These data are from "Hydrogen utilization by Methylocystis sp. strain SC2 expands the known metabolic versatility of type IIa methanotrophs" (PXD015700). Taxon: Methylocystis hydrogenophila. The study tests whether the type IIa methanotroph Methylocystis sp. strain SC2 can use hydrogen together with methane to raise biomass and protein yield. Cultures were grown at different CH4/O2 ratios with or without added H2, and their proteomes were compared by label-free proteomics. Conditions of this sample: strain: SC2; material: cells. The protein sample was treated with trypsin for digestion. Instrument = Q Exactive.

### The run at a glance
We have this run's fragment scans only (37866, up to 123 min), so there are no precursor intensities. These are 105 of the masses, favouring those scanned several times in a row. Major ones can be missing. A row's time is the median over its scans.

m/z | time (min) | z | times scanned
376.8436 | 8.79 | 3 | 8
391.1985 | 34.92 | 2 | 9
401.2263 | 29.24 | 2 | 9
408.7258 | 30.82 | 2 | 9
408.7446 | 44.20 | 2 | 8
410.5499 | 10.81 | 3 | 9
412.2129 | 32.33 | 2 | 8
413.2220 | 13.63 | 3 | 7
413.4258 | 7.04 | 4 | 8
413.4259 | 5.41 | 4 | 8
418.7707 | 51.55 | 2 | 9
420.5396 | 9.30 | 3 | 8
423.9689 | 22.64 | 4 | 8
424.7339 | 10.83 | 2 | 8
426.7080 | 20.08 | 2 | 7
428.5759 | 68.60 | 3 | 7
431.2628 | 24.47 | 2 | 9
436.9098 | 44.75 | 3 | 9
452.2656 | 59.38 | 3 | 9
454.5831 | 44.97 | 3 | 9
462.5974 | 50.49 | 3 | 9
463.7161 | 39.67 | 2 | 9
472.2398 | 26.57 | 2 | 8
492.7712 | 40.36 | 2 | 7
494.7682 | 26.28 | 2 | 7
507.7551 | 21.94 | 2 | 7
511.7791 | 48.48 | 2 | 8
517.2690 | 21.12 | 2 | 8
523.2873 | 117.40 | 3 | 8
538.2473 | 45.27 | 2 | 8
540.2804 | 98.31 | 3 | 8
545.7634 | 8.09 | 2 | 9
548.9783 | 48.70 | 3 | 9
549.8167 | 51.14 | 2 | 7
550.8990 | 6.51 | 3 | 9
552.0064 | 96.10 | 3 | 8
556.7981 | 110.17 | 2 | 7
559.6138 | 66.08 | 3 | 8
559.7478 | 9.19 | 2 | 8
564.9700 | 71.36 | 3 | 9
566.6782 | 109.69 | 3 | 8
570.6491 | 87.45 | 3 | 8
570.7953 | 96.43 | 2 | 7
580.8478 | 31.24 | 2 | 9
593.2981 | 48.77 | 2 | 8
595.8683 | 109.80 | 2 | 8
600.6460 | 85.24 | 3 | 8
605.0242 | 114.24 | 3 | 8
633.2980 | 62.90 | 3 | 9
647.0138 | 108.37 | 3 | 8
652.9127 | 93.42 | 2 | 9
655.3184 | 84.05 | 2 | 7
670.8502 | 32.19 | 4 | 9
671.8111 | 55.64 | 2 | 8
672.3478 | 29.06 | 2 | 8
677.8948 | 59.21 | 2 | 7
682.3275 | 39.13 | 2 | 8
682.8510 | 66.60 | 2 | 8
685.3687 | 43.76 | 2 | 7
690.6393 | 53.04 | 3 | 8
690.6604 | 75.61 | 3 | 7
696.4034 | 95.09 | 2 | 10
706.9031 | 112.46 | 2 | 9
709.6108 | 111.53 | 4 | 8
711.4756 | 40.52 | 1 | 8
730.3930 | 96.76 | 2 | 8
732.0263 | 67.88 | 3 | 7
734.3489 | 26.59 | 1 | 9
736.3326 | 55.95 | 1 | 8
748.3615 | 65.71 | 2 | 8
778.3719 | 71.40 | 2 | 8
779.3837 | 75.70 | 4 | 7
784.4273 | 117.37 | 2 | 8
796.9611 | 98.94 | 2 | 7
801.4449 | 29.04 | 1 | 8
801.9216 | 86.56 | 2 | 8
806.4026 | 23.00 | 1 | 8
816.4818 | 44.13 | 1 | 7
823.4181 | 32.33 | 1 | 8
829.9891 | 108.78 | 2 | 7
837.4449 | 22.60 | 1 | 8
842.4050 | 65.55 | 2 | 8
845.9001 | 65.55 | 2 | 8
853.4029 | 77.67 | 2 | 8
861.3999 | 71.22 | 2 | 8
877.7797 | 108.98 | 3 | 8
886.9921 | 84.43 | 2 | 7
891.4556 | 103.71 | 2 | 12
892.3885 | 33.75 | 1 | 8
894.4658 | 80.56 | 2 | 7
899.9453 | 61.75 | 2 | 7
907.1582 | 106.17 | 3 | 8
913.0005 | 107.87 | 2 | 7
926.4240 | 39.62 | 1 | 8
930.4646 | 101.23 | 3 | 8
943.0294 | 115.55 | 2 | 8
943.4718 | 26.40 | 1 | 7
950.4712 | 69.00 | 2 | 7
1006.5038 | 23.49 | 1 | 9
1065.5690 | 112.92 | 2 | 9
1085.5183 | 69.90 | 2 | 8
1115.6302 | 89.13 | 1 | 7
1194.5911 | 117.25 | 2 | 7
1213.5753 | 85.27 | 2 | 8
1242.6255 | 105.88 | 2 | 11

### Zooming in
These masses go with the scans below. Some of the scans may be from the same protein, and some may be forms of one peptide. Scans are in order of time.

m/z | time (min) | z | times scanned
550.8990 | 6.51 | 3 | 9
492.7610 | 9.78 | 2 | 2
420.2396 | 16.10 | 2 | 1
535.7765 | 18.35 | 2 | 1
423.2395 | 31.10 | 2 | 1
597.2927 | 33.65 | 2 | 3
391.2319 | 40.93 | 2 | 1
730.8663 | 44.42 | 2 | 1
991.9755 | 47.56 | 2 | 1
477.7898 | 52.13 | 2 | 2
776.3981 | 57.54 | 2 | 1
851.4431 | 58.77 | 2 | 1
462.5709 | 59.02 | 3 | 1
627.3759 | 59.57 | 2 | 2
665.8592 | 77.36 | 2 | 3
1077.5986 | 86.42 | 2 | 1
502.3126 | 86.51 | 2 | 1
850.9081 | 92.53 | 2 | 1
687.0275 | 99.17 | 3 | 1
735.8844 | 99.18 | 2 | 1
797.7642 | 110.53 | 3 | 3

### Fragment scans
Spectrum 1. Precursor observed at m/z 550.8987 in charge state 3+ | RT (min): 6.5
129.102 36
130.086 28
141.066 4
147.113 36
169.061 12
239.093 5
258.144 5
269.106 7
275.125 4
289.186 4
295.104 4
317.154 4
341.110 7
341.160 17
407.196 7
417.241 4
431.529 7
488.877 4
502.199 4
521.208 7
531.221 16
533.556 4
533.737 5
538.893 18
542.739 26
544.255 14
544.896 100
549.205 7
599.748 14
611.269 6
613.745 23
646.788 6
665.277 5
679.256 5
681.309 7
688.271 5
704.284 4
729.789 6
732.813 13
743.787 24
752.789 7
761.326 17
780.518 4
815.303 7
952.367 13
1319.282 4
What it could be: unassigned

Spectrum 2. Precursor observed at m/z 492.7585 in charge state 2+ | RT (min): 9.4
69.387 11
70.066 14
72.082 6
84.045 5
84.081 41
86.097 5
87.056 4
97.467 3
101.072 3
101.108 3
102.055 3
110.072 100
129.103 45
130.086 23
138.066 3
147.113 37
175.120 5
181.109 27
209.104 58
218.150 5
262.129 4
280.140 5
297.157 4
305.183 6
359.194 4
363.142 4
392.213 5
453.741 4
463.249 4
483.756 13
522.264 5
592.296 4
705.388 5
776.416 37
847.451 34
What it could be:
#1 HAAIEASSAK, high
What each peak is: 110.07 [imm H]; 209.10 [b2]; 129.10 [y1-H2O]; 84.08 [imm K-NH3]; 776.42 [y8]; 147.11 [y1]; 847.45 [y9]; 181.11 [a2]; 130.09 [y1-NH3]; 483.76 [prec-H2O 2+]; 305.18 [y3]; 392.21 [y4]; 84.05 [imm E-H2O]; 705.39 [y7]; 522.26 [b5]; 86.10 [imm L/I]; 218.15 [y2]; 280.14 [b3]; 262.13 [b3-H2O]; 592.30 [y6]; 297.16 [b6 2+]; 463.25 [y5]; 101.11 [imm K]; 102.06 [imm E]

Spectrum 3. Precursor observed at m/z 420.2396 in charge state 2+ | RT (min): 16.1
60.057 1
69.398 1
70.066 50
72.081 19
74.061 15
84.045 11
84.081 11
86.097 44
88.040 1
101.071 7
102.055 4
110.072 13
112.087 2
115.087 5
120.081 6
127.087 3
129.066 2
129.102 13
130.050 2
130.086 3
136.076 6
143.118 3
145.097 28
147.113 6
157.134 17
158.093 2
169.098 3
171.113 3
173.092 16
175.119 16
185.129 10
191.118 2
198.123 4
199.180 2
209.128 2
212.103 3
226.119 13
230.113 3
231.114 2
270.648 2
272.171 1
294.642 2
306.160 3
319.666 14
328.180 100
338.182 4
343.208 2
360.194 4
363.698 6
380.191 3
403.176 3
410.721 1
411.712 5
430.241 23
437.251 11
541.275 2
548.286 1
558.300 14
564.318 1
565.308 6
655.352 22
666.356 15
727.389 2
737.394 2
What it could be:
#1 IAPQSAPR, high
What each peak is: 328.18 [y6 2+]; 70.07 [imm P]; 86.10 [imm L/I]; 430.24 [y4]; 655.35 [y6]; 157.13 [a2]; 175.12 [y1]; 319.67 [y6-NH3 2+]; 558.30 [y5]; 226.12 [int(PQ)]; 84.05 [imm Q-NH3]; 185.13 [b2]; 101.07 [imm Q]; 363.70 [y7 2+]; 198.12 [int(PQ-CO)]; 169.10 [int(AP)]; 270.65 [y5-H2O 2+]; 158.09 [y1-NH3]; 343.21 [y3]; 541.28 [y5-NH3]; 112.09 [imm R-NH3]; 272.17 [y2]

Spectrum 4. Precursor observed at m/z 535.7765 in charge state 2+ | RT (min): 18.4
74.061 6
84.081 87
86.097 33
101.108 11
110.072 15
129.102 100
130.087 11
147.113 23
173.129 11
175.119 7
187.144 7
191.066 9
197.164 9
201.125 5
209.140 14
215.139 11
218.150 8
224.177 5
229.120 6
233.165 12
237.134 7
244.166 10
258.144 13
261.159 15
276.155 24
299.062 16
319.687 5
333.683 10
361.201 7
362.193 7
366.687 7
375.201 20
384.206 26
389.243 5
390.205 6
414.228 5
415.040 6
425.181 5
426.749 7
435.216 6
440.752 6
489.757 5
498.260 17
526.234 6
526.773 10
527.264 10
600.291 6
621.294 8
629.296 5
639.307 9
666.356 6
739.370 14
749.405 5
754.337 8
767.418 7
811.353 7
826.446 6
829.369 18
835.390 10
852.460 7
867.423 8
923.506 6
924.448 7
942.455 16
What it could be:
#1 KLAESHTLDG, high
What each peak is: 84.08 [imm K-NH3]; 86.10 [imm L/I]; 384.21 [b7 2+]; 375.20 [b7-H2O 2+]; 829.37 [y8]; 498.26 [b9 2+]; 942.46 [y9]; 110.07 [imm H]; 101.11 [a1]; 526.77 [prec-H2O 2+]; 333.68 [b6 2+]; 527.26 [prec-NH3 2+]; 191.07 [y2]; 811.35 [y8-H2O]; 924.45 [y9-H2O]; 74.06 [imm T]; 666.36 [b6]; 440.75 [b8 2+]; 224.18 [b2-H2O]; 749.41 [b7-H2O]; 489.76 [b9-NH3 2+]; 629.30 [y6]; 425.18 [int(AESH)]

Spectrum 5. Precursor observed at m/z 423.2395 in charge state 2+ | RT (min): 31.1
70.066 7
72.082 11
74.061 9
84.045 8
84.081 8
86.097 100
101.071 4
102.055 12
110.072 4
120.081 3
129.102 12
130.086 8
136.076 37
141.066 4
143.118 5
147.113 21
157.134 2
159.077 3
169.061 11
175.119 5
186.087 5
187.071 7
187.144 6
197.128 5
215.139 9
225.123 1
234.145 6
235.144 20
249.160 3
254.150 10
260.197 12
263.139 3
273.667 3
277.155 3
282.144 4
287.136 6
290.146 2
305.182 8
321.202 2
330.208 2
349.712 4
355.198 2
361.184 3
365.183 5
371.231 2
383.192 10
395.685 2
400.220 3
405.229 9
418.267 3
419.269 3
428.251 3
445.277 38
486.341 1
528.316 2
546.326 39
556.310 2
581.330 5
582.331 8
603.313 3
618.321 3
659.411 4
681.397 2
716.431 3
What it could be:
#1 EGLTGQLK, high
What each peak is: 86.10 [imm L/I]; 546.33 [y5]; 445.28 [y4]; 147.11 [y1]; 260.20 [y2]; 102.06 [a1]; 129.10 [y1-H2O]; 169.06 [b2-H2O]; 383.19 [b4-H2O]; 215.14 [int(LT)]; 74.06 [imm T]; 130.09 [y1-NH3]; 84.08 [imm K-NH3]; 84.05 [imm E-H2O]; 187.07 [b2]; 287.14 [int(TGQ)]; 187.14 [int(LT-CO)]; 186.09 [int(GQ)]; 197.13 [int(LT-H2O)]; 659.41 [y6]; 282.14 [b3-H2O]; 349.71 [y7-H2O 2+]; 101.07 [imm Q]; 159.08 [a2]; 273.67 [y5 2+]; 716.43 [y7]; 428.25 [y4-NH3]; 400.22 [int(LTGQ)]; 371.23 [y3-NH3]; 330.21 [y6 2+]; 321.20 [y6-H2O 2+]; 528.32 [y5-H2O]

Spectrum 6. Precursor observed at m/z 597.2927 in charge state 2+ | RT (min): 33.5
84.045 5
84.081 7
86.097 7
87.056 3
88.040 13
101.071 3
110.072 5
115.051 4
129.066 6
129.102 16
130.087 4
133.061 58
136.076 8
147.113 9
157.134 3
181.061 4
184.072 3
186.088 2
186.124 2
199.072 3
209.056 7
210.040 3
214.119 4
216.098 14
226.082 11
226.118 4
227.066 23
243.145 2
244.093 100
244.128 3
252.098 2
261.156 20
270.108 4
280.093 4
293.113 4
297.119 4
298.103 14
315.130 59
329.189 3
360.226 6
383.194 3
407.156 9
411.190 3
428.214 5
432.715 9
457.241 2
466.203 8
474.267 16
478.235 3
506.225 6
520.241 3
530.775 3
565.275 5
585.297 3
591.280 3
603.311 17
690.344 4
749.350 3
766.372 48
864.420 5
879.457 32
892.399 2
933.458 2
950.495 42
What it could be: no confident match

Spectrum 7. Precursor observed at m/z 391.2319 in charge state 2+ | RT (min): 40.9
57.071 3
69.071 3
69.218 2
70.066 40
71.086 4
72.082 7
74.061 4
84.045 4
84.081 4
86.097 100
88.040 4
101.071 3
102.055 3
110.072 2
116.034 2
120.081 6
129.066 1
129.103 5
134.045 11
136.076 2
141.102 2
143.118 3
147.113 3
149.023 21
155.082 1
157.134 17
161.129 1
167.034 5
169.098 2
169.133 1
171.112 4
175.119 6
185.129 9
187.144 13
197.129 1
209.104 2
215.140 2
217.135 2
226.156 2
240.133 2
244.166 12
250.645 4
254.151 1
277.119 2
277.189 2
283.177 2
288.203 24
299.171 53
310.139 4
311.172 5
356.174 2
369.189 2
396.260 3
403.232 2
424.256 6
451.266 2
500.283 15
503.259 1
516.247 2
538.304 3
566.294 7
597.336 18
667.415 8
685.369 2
What it could be:
#1 IAPPDIR, fairly high
What each peak is: 86.10 [imm L/I]; 299.17 [y5 2+]; 70.07 [imm P]; 288.20 [y2]; 597.34 [y5]; 157.13 [a2]; 500.28 [y4]; 185.13 [b2]; 175.12 [y1]; 250.65 [y4 2+]; 310.14 [int(PPD)]; 88.04 [imm D]; 403.23 [y3]; 141.10 [int(AP-CO)]; 169.10 [int(AP)]

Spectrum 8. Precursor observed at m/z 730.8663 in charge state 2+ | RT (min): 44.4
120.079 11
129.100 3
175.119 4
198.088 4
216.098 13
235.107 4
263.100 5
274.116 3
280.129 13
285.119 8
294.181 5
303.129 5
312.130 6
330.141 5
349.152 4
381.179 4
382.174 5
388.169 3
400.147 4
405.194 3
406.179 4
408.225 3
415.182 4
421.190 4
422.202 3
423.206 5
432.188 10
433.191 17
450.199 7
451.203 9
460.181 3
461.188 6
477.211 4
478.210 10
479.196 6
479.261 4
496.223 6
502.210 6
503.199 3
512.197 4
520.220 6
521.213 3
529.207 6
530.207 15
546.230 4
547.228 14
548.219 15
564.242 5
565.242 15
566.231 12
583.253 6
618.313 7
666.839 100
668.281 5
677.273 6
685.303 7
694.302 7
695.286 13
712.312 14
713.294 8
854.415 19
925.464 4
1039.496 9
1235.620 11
What it could be:
#1 GAPPVNAPYAGYQR, fairly high
What each peak is: 666.84 [y12 2+]; 854.42 [y7]; 1235.62 [y11]; 1039.50 [y9]; 618.31 [y11 2+]; 294.18 [int(PPV)]; 175.12 [y1]; 349.15 [int(GYQ)]; 479.26 [int(PPVNA)]; 408.23 [int(PPVN)]

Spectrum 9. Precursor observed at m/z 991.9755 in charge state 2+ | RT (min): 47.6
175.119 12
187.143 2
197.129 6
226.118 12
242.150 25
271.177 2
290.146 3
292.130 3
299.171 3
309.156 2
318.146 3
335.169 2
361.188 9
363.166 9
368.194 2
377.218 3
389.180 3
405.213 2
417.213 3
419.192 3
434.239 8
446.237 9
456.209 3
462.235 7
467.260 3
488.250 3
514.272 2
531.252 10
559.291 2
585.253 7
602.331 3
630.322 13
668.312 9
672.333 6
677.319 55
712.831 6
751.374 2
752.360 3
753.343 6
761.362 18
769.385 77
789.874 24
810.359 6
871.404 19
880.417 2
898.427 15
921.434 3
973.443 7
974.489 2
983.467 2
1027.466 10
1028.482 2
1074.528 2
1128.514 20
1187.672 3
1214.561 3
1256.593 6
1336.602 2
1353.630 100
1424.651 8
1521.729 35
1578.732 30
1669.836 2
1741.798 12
What it could be:
#1 AAVYGPAPQTEEPPEGVDR, high
What each peak is: 1353.63 [y12]; 769.39 [y7]; 677.32 [y12 2+]; 1521.73 [y14]; 1578.73 [y15]; 242.15 [b3]; 789.87 [y15 2+]; 1128.51 [y10]; 871.40 [y16 2+]; 761.36 [y14 2+]; 898.43 [y8]; 630.32 [b7]; 175.12 [y1]; 1741.80 [y16]; 226.12 [int(PQ)]; 1027.47 [y9]; 446.24 [y4]; 668.31 [y12-H2O 2+]; 1424.65 [y13]; 434.24 [a5]; 585.25 [int(PQTEE)]; 462.24 [b5]; 1256.59 [y11]; 712.83 [y13 2+]; 672.33 [y6]; 389.18 [int(YGPA)]; 1214.56 [b12]; 290.15 [y2]; 456.21 [int(PQTE)]; 377.22 [a4]; 602.33 [a7]; 417.21 [int(VYGP)]; 752.36 [y7-NH3]; 318.15 [int(YGP)]; 1336.60 [y12-NH3]; 880.42 [y8-H2O]; 405.21 [b4]; 751.37 [y7-H2O]; 559.29 [b6]; 983.47 [prec-NH3 2+]

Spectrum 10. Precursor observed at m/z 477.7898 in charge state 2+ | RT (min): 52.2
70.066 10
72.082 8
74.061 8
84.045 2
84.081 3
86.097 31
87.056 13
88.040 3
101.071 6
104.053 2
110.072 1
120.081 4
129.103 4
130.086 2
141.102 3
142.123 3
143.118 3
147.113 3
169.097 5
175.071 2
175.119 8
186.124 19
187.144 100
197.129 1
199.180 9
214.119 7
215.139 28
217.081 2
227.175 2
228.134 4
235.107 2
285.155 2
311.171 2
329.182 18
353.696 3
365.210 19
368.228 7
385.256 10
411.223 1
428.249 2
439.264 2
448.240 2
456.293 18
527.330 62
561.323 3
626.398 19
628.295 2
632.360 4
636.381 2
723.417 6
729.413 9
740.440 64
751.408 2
What it could be:
#1 TLNVAAPLR, high
What each peak is: 187.14 [a2]; 740.44 [y7]; 527.33 [y5]; 86.10 [imm L/I]; 215.14 [b2]; 626.40 [y6]; 186.12 [int(NV-CO)]; 329.18 [b3]; 456.29 [y4]; 87.06 [imm N]; 385.26 [y3]; 70.07 [imm P]; 175.12 [y1]; 72.08 [imm V]; 74.06 [a1]; 214.12 [int(NV)]; 368.23 [y3-NH3]; 723.42 [y7-NH3]; 169.10 [int(AP)]; 228.13 [int(LN)]; 141.10 [int(AP-CO)]; 428.25 [b4]; 285.16 [int(NVA)]; 439.26 [y4-NH3]; 311.17 [b3-H2O]; 197.13 [b2-H2O]; 411.22 [b4-NH3]

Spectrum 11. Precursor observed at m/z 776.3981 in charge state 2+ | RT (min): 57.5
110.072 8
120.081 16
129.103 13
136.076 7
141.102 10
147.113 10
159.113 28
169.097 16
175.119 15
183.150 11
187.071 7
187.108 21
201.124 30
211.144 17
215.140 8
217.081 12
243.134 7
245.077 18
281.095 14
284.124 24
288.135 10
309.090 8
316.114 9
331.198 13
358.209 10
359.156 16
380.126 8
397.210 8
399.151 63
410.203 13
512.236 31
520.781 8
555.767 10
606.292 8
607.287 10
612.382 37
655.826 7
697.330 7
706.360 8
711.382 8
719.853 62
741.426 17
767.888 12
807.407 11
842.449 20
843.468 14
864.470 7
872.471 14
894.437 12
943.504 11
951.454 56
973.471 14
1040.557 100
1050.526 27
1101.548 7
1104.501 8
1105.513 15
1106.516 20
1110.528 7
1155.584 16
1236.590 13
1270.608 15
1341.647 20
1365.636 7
What it could be:
#1 IPADDPAMEPAVVAR, high
What each peak is: 1040.56 [y10]; 399.15 [int(PADD)]; 719.85 [y14 2+]; 612.38 [y6]; 512.24 [b5]; 284.12 [int(PAD)]; 1341.65 [y13]; 741.43 [y7]; 211.14 [b2]; 1155.58 [y11]; 175.12 [y1]; 1270.61 [y12]; 872.47 [y8]; 767.89 [prec-NH3 2+]; 943.50 [y9]; 183.15 [a2]; 520.78 [y10 2+]; 397.21 [b4]
Another precursor seems to contribute: SVEGEVGSTVMETAR/2 at m/z 776.37, with 187.11 [b2]; 607.29 [y5]; 706.36 [y6]; 807.41 [y7]; 894.44 [y8]; 951.45 [y9]; 1050.53 [y10]; 1236.59 [y12]; 1365.64 [y13]

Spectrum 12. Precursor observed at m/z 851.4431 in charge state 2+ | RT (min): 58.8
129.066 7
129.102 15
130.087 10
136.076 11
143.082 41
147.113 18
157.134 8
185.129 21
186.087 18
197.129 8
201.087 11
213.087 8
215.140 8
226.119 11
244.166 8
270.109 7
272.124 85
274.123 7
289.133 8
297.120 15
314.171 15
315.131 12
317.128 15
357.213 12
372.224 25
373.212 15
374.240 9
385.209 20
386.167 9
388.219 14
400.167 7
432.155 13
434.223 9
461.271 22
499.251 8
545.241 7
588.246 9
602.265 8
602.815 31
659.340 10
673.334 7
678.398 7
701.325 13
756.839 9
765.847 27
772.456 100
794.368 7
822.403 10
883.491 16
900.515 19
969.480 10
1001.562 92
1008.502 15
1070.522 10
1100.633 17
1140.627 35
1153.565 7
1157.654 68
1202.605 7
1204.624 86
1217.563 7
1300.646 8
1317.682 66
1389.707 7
What it could be:
#1 AAEIC[Carbamidomethyl]GVTQPTLSAGVK, high
What each peak is: 772.46 [y8]; 1001.56 [y10]; 272.12 [b3]; 1157.65 [y12]; 1317.68 [y13]; 143.08 [b2]; 1140.63 [y12-NH3]; 461.27 [y5]; 385.21 [b4]; 900.52 [y9]; 147.11 [y1]; 1100.63 [y11]; 883.49 [y9-NH3]; 314.17 [int(AEI)]; 317.13 [int(C[Carbamidomethyl]GV)]; 129.10 [y1-H2O]; 701.33 [b7]; 357.21 [y4-NH3]; 201.09 [int(AE)]; 226.12 [int(QP)]; 130.09 [y1-NH3]; 659.34 [y13 2+]; 374.24 [y4]; 197.13 [int(TL-H2O)]; 1300.65 [y13-NH3]; 215.14 [int(TL)]; 602.27 [b6]; 129.07 [int(AG)]; 274.12 [int(IC[Carbamidomethyl])]; 545.24 [b5]; 673.33 [a7]

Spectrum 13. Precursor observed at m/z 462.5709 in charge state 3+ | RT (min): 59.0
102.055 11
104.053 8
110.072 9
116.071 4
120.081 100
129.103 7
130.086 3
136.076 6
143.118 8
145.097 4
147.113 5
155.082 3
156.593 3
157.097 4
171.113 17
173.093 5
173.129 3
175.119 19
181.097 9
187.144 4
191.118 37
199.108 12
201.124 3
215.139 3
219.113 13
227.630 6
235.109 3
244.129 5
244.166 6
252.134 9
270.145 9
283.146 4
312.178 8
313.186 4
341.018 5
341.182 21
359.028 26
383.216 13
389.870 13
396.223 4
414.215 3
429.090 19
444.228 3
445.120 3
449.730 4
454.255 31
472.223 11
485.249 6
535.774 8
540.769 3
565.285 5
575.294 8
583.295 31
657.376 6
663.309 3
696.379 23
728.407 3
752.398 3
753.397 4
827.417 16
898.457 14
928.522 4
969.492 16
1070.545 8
What it could be:
#1 FAPTAAMLEAAHR, high
What each peak is: 120.08 [imm F]; 191.12 [a2]; 583.30 [y5]; 454.26 [y4]; 696.38 [y6]; 341.18 [int(APTA)]; 175.12 [y1]; 171.11 [int(PT-CO)]; 827.42 [y7]; 969.49 [y9]; 898.46 [y8]; 389.87 [y11 3+]; 383.22 [y3]; 219.11 [b2]; 199.11 [int(PT)]; 102.06 [imm E]; 472.22 [int(PTAAM)]; 110.07 [imm H]; 252.13 [int(APT-H2O)]; 181.10 [int(PT-H2O)]; 270.15 [int(APT)]; 312.18 [y2]; 575.29 [y11-H2O 2+]; 1070.55 [y10]; 104.05 [imm M]; 535.77 [y10 2+]; 227.63 [y4 2+]; 485.25 [y9 2+]; 244.13 [int(TAA)]; 173.09 [int(TA)]; 565.29 [y5-H2O]; 449.73 [y8 2+]; 283.15 [y5-H2O 2+]; 145.10 [int(TA-CO)]; 414.22 [y7 2+]; 155.08 [int(TA-H2O)]; 156.59 [y2 2+]

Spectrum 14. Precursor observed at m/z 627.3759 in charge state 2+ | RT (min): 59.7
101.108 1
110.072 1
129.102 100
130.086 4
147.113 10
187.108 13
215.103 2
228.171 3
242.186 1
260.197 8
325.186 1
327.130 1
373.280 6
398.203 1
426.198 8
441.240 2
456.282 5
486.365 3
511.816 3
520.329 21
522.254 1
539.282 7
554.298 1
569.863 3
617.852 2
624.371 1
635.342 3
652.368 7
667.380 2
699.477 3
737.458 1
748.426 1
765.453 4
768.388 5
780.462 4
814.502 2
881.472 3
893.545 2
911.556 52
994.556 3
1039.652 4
What it could be:
#1 [Gln->pyro-Glu]-QWRKWLLIK, low
What each peak is: 129.10 [y1-H2O]; 147.11 [y1]; 260.20 [y2]; 373.28 [y3]; 768.39 [b5]; 130.09 [y1-NH3]; 881.47 [b6]; 994.56 [b7]; 486.37 [y4]; 441.24 [b6 2+]; 101.11 [imm K]; 242.19 [y2-H2O]

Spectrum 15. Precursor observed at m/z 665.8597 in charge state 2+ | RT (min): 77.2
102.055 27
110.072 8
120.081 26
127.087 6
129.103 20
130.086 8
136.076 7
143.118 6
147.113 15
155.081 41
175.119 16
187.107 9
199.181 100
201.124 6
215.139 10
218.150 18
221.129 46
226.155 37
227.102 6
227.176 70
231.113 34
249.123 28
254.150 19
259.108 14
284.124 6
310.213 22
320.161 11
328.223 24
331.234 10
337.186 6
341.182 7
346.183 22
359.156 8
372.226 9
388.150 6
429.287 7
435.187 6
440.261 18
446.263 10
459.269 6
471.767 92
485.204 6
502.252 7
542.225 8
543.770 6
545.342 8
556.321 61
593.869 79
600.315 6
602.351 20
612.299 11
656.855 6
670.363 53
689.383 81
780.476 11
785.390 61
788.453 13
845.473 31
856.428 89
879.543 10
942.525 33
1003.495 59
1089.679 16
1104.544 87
What it could be:
#1 LLTFADNPLGNR, high
What each peak is: 199.18 [a2]; 856.43 [y8]; 1104.54 [y10]; 227.18 [b2]; 556.32 [y5]; 785.39 [y7]; 1003.50 [y9]; 670.36 [y6]; 221.13 [int(TF-CO)]; 231.11 [int(TF-H2O)]; 249.12 [int(TF)]; 120.08 [imm F]; 328.22 [b3]; 346.18 [y3]; 310.21 [b3-H2O]; 175.12 [y1]; 320.16 [int(TFA)]; 215.14 [int(LT)]; 502.25 [y9 2+]; 656.86 [prec-H2O 2+]; 459.27 [y4]; 600.32 [y11-H2O 2+]; 435.19 [int(TFAD)]; 543.77 [y10-H2O 2+]

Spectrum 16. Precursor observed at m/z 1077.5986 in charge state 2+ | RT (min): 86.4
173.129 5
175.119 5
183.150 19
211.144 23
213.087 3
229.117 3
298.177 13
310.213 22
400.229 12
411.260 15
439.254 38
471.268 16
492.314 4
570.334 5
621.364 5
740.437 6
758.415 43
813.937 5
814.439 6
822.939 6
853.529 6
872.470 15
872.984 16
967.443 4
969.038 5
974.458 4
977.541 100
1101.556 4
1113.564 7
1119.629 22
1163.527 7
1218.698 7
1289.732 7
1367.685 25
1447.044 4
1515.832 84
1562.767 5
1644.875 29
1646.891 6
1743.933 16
What it could be:
#1 SIPIVEPEAVHEIGLVAPQR, high
What each peak is: 977.54 [y18 2+]; 1515.83 [y14]; 758.42 [y14 2+]; 439.25 [int(PIVE)]; 1644.88 [y15]; 211.14 [int(IP)]; 1119.63 [y10]; 310.21 [int(PIV)]; 183.15 [int(IP-CO)]; 1743.93 [y16]; 471.27 [y4]; 872.47 [y16 2+]; 411.26 [b4]; 298.18 [b3]; 400.23 [y3]; 1289.73 [y12]; 1218.70 [y11]; 822.94 [y15 2+]; 853.53 [y8]; 740.44 [y7]; 814.44 [y15-NH3 2+]; 813.94 [y15-H2O 2+]; 969.04 [y18-NH3 2+]; 570.33 [y5]; 175.12 [y1]; 173.13 [a2]; 621.36 [b6-H2O]; 492.31 [b5-H2O]; 229.12 [int(VE)]

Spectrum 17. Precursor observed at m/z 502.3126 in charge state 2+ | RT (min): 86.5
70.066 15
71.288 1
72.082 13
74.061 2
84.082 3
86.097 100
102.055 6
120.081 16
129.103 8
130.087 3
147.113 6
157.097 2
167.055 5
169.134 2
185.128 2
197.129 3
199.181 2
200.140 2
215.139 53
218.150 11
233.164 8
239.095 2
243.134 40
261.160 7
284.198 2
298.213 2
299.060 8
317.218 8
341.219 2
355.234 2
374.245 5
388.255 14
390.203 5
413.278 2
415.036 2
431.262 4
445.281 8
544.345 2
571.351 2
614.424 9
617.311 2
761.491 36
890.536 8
What it could be:
#1 LEFLIAVAK, high
What each peak is: 86.10 [imm L/I]; 215.14 [a2]; 243.13 [b2]; 761.49 [y7]; 120.08 [imm F]; 388.26 [y4]; 72.08 [imm V]; 218.15 [y2]; 614.42 [y6]; 445.28 [int(FLIA)]; 890.54 [y8]; 233.16 [int(FL-CO)]; 317.22 [y3]; 129.10 [y1-H2O]; 261.16 [int(FL)]; 147.11 [y1]; 102.06 [imm E]; 390.20 [b3]; 374.25 [int(FLI)]; 130.09 [y1-NH3]; 84.08 [imm K-NH3]; 200.14 [y2-H2O]; 284.20 [int(IAV)]; 355.23 [int(IAVA)]; 298.21 [int(LIA)]; 185.13 [int(IA)]

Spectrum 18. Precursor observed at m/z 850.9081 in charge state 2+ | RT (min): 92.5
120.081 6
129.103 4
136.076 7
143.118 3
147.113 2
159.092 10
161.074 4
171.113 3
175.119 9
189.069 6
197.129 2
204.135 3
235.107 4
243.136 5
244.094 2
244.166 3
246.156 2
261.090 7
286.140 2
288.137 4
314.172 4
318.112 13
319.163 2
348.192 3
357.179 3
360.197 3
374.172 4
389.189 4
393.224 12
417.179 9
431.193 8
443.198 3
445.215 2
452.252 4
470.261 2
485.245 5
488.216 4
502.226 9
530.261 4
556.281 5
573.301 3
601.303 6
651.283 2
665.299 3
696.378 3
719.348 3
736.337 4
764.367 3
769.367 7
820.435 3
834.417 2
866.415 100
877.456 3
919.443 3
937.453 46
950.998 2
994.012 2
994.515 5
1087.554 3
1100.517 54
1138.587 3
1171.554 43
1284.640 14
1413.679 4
What it could be: none found

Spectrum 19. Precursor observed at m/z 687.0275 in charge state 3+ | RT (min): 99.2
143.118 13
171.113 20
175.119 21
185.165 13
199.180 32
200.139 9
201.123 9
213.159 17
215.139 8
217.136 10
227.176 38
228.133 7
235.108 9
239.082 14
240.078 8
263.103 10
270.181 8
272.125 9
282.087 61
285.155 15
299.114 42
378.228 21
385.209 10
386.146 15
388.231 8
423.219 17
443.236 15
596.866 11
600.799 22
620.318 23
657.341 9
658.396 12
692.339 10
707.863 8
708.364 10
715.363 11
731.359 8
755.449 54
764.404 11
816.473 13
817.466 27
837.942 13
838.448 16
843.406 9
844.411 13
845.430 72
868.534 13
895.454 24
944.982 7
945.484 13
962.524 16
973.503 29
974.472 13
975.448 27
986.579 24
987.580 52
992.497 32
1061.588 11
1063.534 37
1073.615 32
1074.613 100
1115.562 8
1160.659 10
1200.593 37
What it could be:
#1 LGVDFLTIHAFPQTMAAAR, high
What each peak is: 845.43 [y8]; 1063.53 [y10]; 1200.59 [y11]; 992.50 [y9]; 973.50 [y18 2+]; 895.45 [y16 2+]; 620.32 [y6]; 600.80 [y11 2+]; 175.12 [y1]; 171.11 [b2]; 423.22 [y8 2+]; 838.45 [y15 2+ isotope]; 143.12 [a2]; 837.94 [y15 2+]; 945.48 [y17 2+ isotope]; 764.40 [y14 2+]; 708.36 [y13 2+ isotope]; 385.21 [b4]; 657.34 [y12 2+]; 272.13 [int(GVD)]; 270.18 [b3]; 707.86 [y13 2+]; 388.23 [y4]; 944.98 [y17 2+]

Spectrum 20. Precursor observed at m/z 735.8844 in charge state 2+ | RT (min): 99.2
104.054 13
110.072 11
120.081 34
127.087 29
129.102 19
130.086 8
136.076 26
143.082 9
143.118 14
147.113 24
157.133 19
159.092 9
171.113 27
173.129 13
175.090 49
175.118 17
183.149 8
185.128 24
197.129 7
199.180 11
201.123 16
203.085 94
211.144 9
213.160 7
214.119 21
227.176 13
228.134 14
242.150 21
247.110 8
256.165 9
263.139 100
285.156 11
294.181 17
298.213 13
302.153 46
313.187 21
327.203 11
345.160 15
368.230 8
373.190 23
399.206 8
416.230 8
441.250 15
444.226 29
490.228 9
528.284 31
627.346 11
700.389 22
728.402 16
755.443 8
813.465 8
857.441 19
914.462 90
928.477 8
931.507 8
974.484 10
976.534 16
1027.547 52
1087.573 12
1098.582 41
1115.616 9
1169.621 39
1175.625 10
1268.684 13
What it could be:
#1 AMVAALGETVSFFK, high
What each peak is: 203.09 [b2]; 914.46 [y8]; 1027.55 [y9]; 175.09 [a2]; 302.15 [b3]; 1098.58 [y10]; 1169.62 [y11]; 120.08 [imm F]; 528.28 [y4]; 444.23 [b5]; 171.11 [int(VA)]; 185.13 [int(AL)]; 147.11 [y1]; 373.19 [b4]; 242.15 [int(VAA)]; 313.19 [int(AALG)]; 129.10 [y1-H2O]; 157.13 [int(AL-CO)]; 857.44 [y7]; 294.18 [y2]; 201.12 [int(TV)]; 728.40 [y6]; 441.25 [y3]; 143.12 [int(VA-CO)]; 173.13 [int(TV-CO)]; 104.05 [imm M]; 1268.68 [y12]; 627.35 [y5]; 143.08 [int(AA)]; 256.17 [int(AAL)]; 130.09 [y1-NH3]; 416.23 [a5]

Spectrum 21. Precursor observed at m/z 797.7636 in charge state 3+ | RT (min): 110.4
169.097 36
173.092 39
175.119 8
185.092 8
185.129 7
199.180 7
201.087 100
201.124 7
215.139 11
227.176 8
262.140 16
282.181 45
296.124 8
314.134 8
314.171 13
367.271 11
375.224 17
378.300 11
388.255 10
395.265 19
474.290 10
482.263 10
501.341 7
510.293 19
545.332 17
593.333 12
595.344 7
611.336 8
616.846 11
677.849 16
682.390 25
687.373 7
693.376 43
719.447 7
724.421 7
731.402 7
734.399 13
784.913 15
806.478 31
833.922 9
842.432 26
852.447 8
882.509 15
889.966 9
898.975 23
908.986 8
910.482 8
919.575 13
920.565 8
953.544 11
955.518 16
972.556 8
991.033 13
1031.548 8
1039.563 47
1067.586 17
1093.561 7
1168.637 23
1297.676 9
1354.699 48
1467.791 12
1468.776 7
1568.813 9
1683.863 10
What it could be: not identified

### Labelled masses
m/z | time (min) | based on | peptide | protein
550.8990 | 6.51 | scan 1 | unknown | -
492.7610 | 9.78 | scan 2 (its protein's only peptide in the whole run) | HAAIEASSAK | Na+/H+ antiporter (A0ABX6EM42) (rests on one peptide)
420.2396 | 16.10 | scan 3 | IAPQSAPR | Heparinase (A0A3G8M7G6)
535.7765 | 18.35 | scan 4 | KLAESHTLDG | LysR family transcriptional regulator (A0A3G8MB57)
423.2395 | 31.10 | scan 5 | EGLTGQLK | LysR family transcriptional regulator (A0A3G8MB57)
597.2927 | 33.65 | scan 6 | unknown | -
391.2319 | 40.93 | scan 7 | IAPPDIR | Heparinase (A0A3G8M7G6)
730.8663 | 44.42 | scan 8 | GAPPVNAPYAGYQR | Heparinase (A0A3G8M7G6)
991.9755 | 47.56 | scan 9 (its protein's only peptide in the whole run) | AAVYGPAPQTEEPPEGVDR | DUF1491 family protein (A0A3G8M5W8) (rests on one peptide)
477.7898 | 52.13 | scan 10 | TLNVAAPLR | LysR family transcriptional regulator (A0A3G8MB57)
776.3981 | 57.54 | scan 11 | IPADDPAMEPAVVAR | Heparinase (A0A3G8M7G6)
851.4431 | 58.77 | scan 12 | AAEIC[Carbamidomethyl]GVTQPTLSAGVK | LysR family transcriptional regulator (A0A3G8MB57)
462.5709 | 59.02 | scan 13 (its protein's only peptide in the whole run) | FAPTAAMLEAAHR | Aminotransferase (A0A3G8MBN9) (rests on one peptide)
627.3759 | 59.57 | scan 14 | [Gln->pyro-Glu]-QWRKWLLIK (only a guess) | ABC transporter substrate-binding protein (A0A9W6LUB4), if the peptide is right
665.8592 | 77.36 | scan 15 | LLTFADNPLGNR | LysR family transcriptional regulator (A0A3G8MB57)
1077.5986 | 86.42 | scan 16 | SIPIVEPEAVHEIGLVAPQR | LysR family transcriptional regulator (A0A3G8MB57)
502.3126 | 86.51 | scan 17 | LEFLIAVAK | LysR family transcriptional regulator (A0A3G8MB57)
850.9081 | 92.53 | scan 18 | unknown | -
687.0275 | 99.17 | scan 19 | LGVDFLTIHAFPQTMAAAR | pyrF
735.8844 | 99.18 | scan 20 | AMVAALGETVSFFK | pyrF
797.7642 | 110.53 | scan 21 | unknown | -

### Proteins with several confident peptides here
- Scans 3, 7, 8 and 11: 4 peptides of Heparinase (EHO51_10015, A0A3G8M7G6, Methylocystis rosea). These scans cover residues 44-50, 127-141, 311-324 and 401-408 of its 573 residues.
- Scans 4, 5, 10, 12, 15, 16 and 17: 7 peptides of LysR family transcriptional regulator (EHO51_01440, A0A3G8MB57, Methylocystis rosea). These scans cover residues 5-13, 20-36, 86-93, 166-177, 246-274 and 290-299 of its 299 residues.
- Scans 19 and 20: 2 peptides of Orotidine 5'-phosphate decarboxylase (pyrF, A0A3G8M319, Methylocystis rosea). These scans cover residues 21-34 and 82-100 of its 230 residues.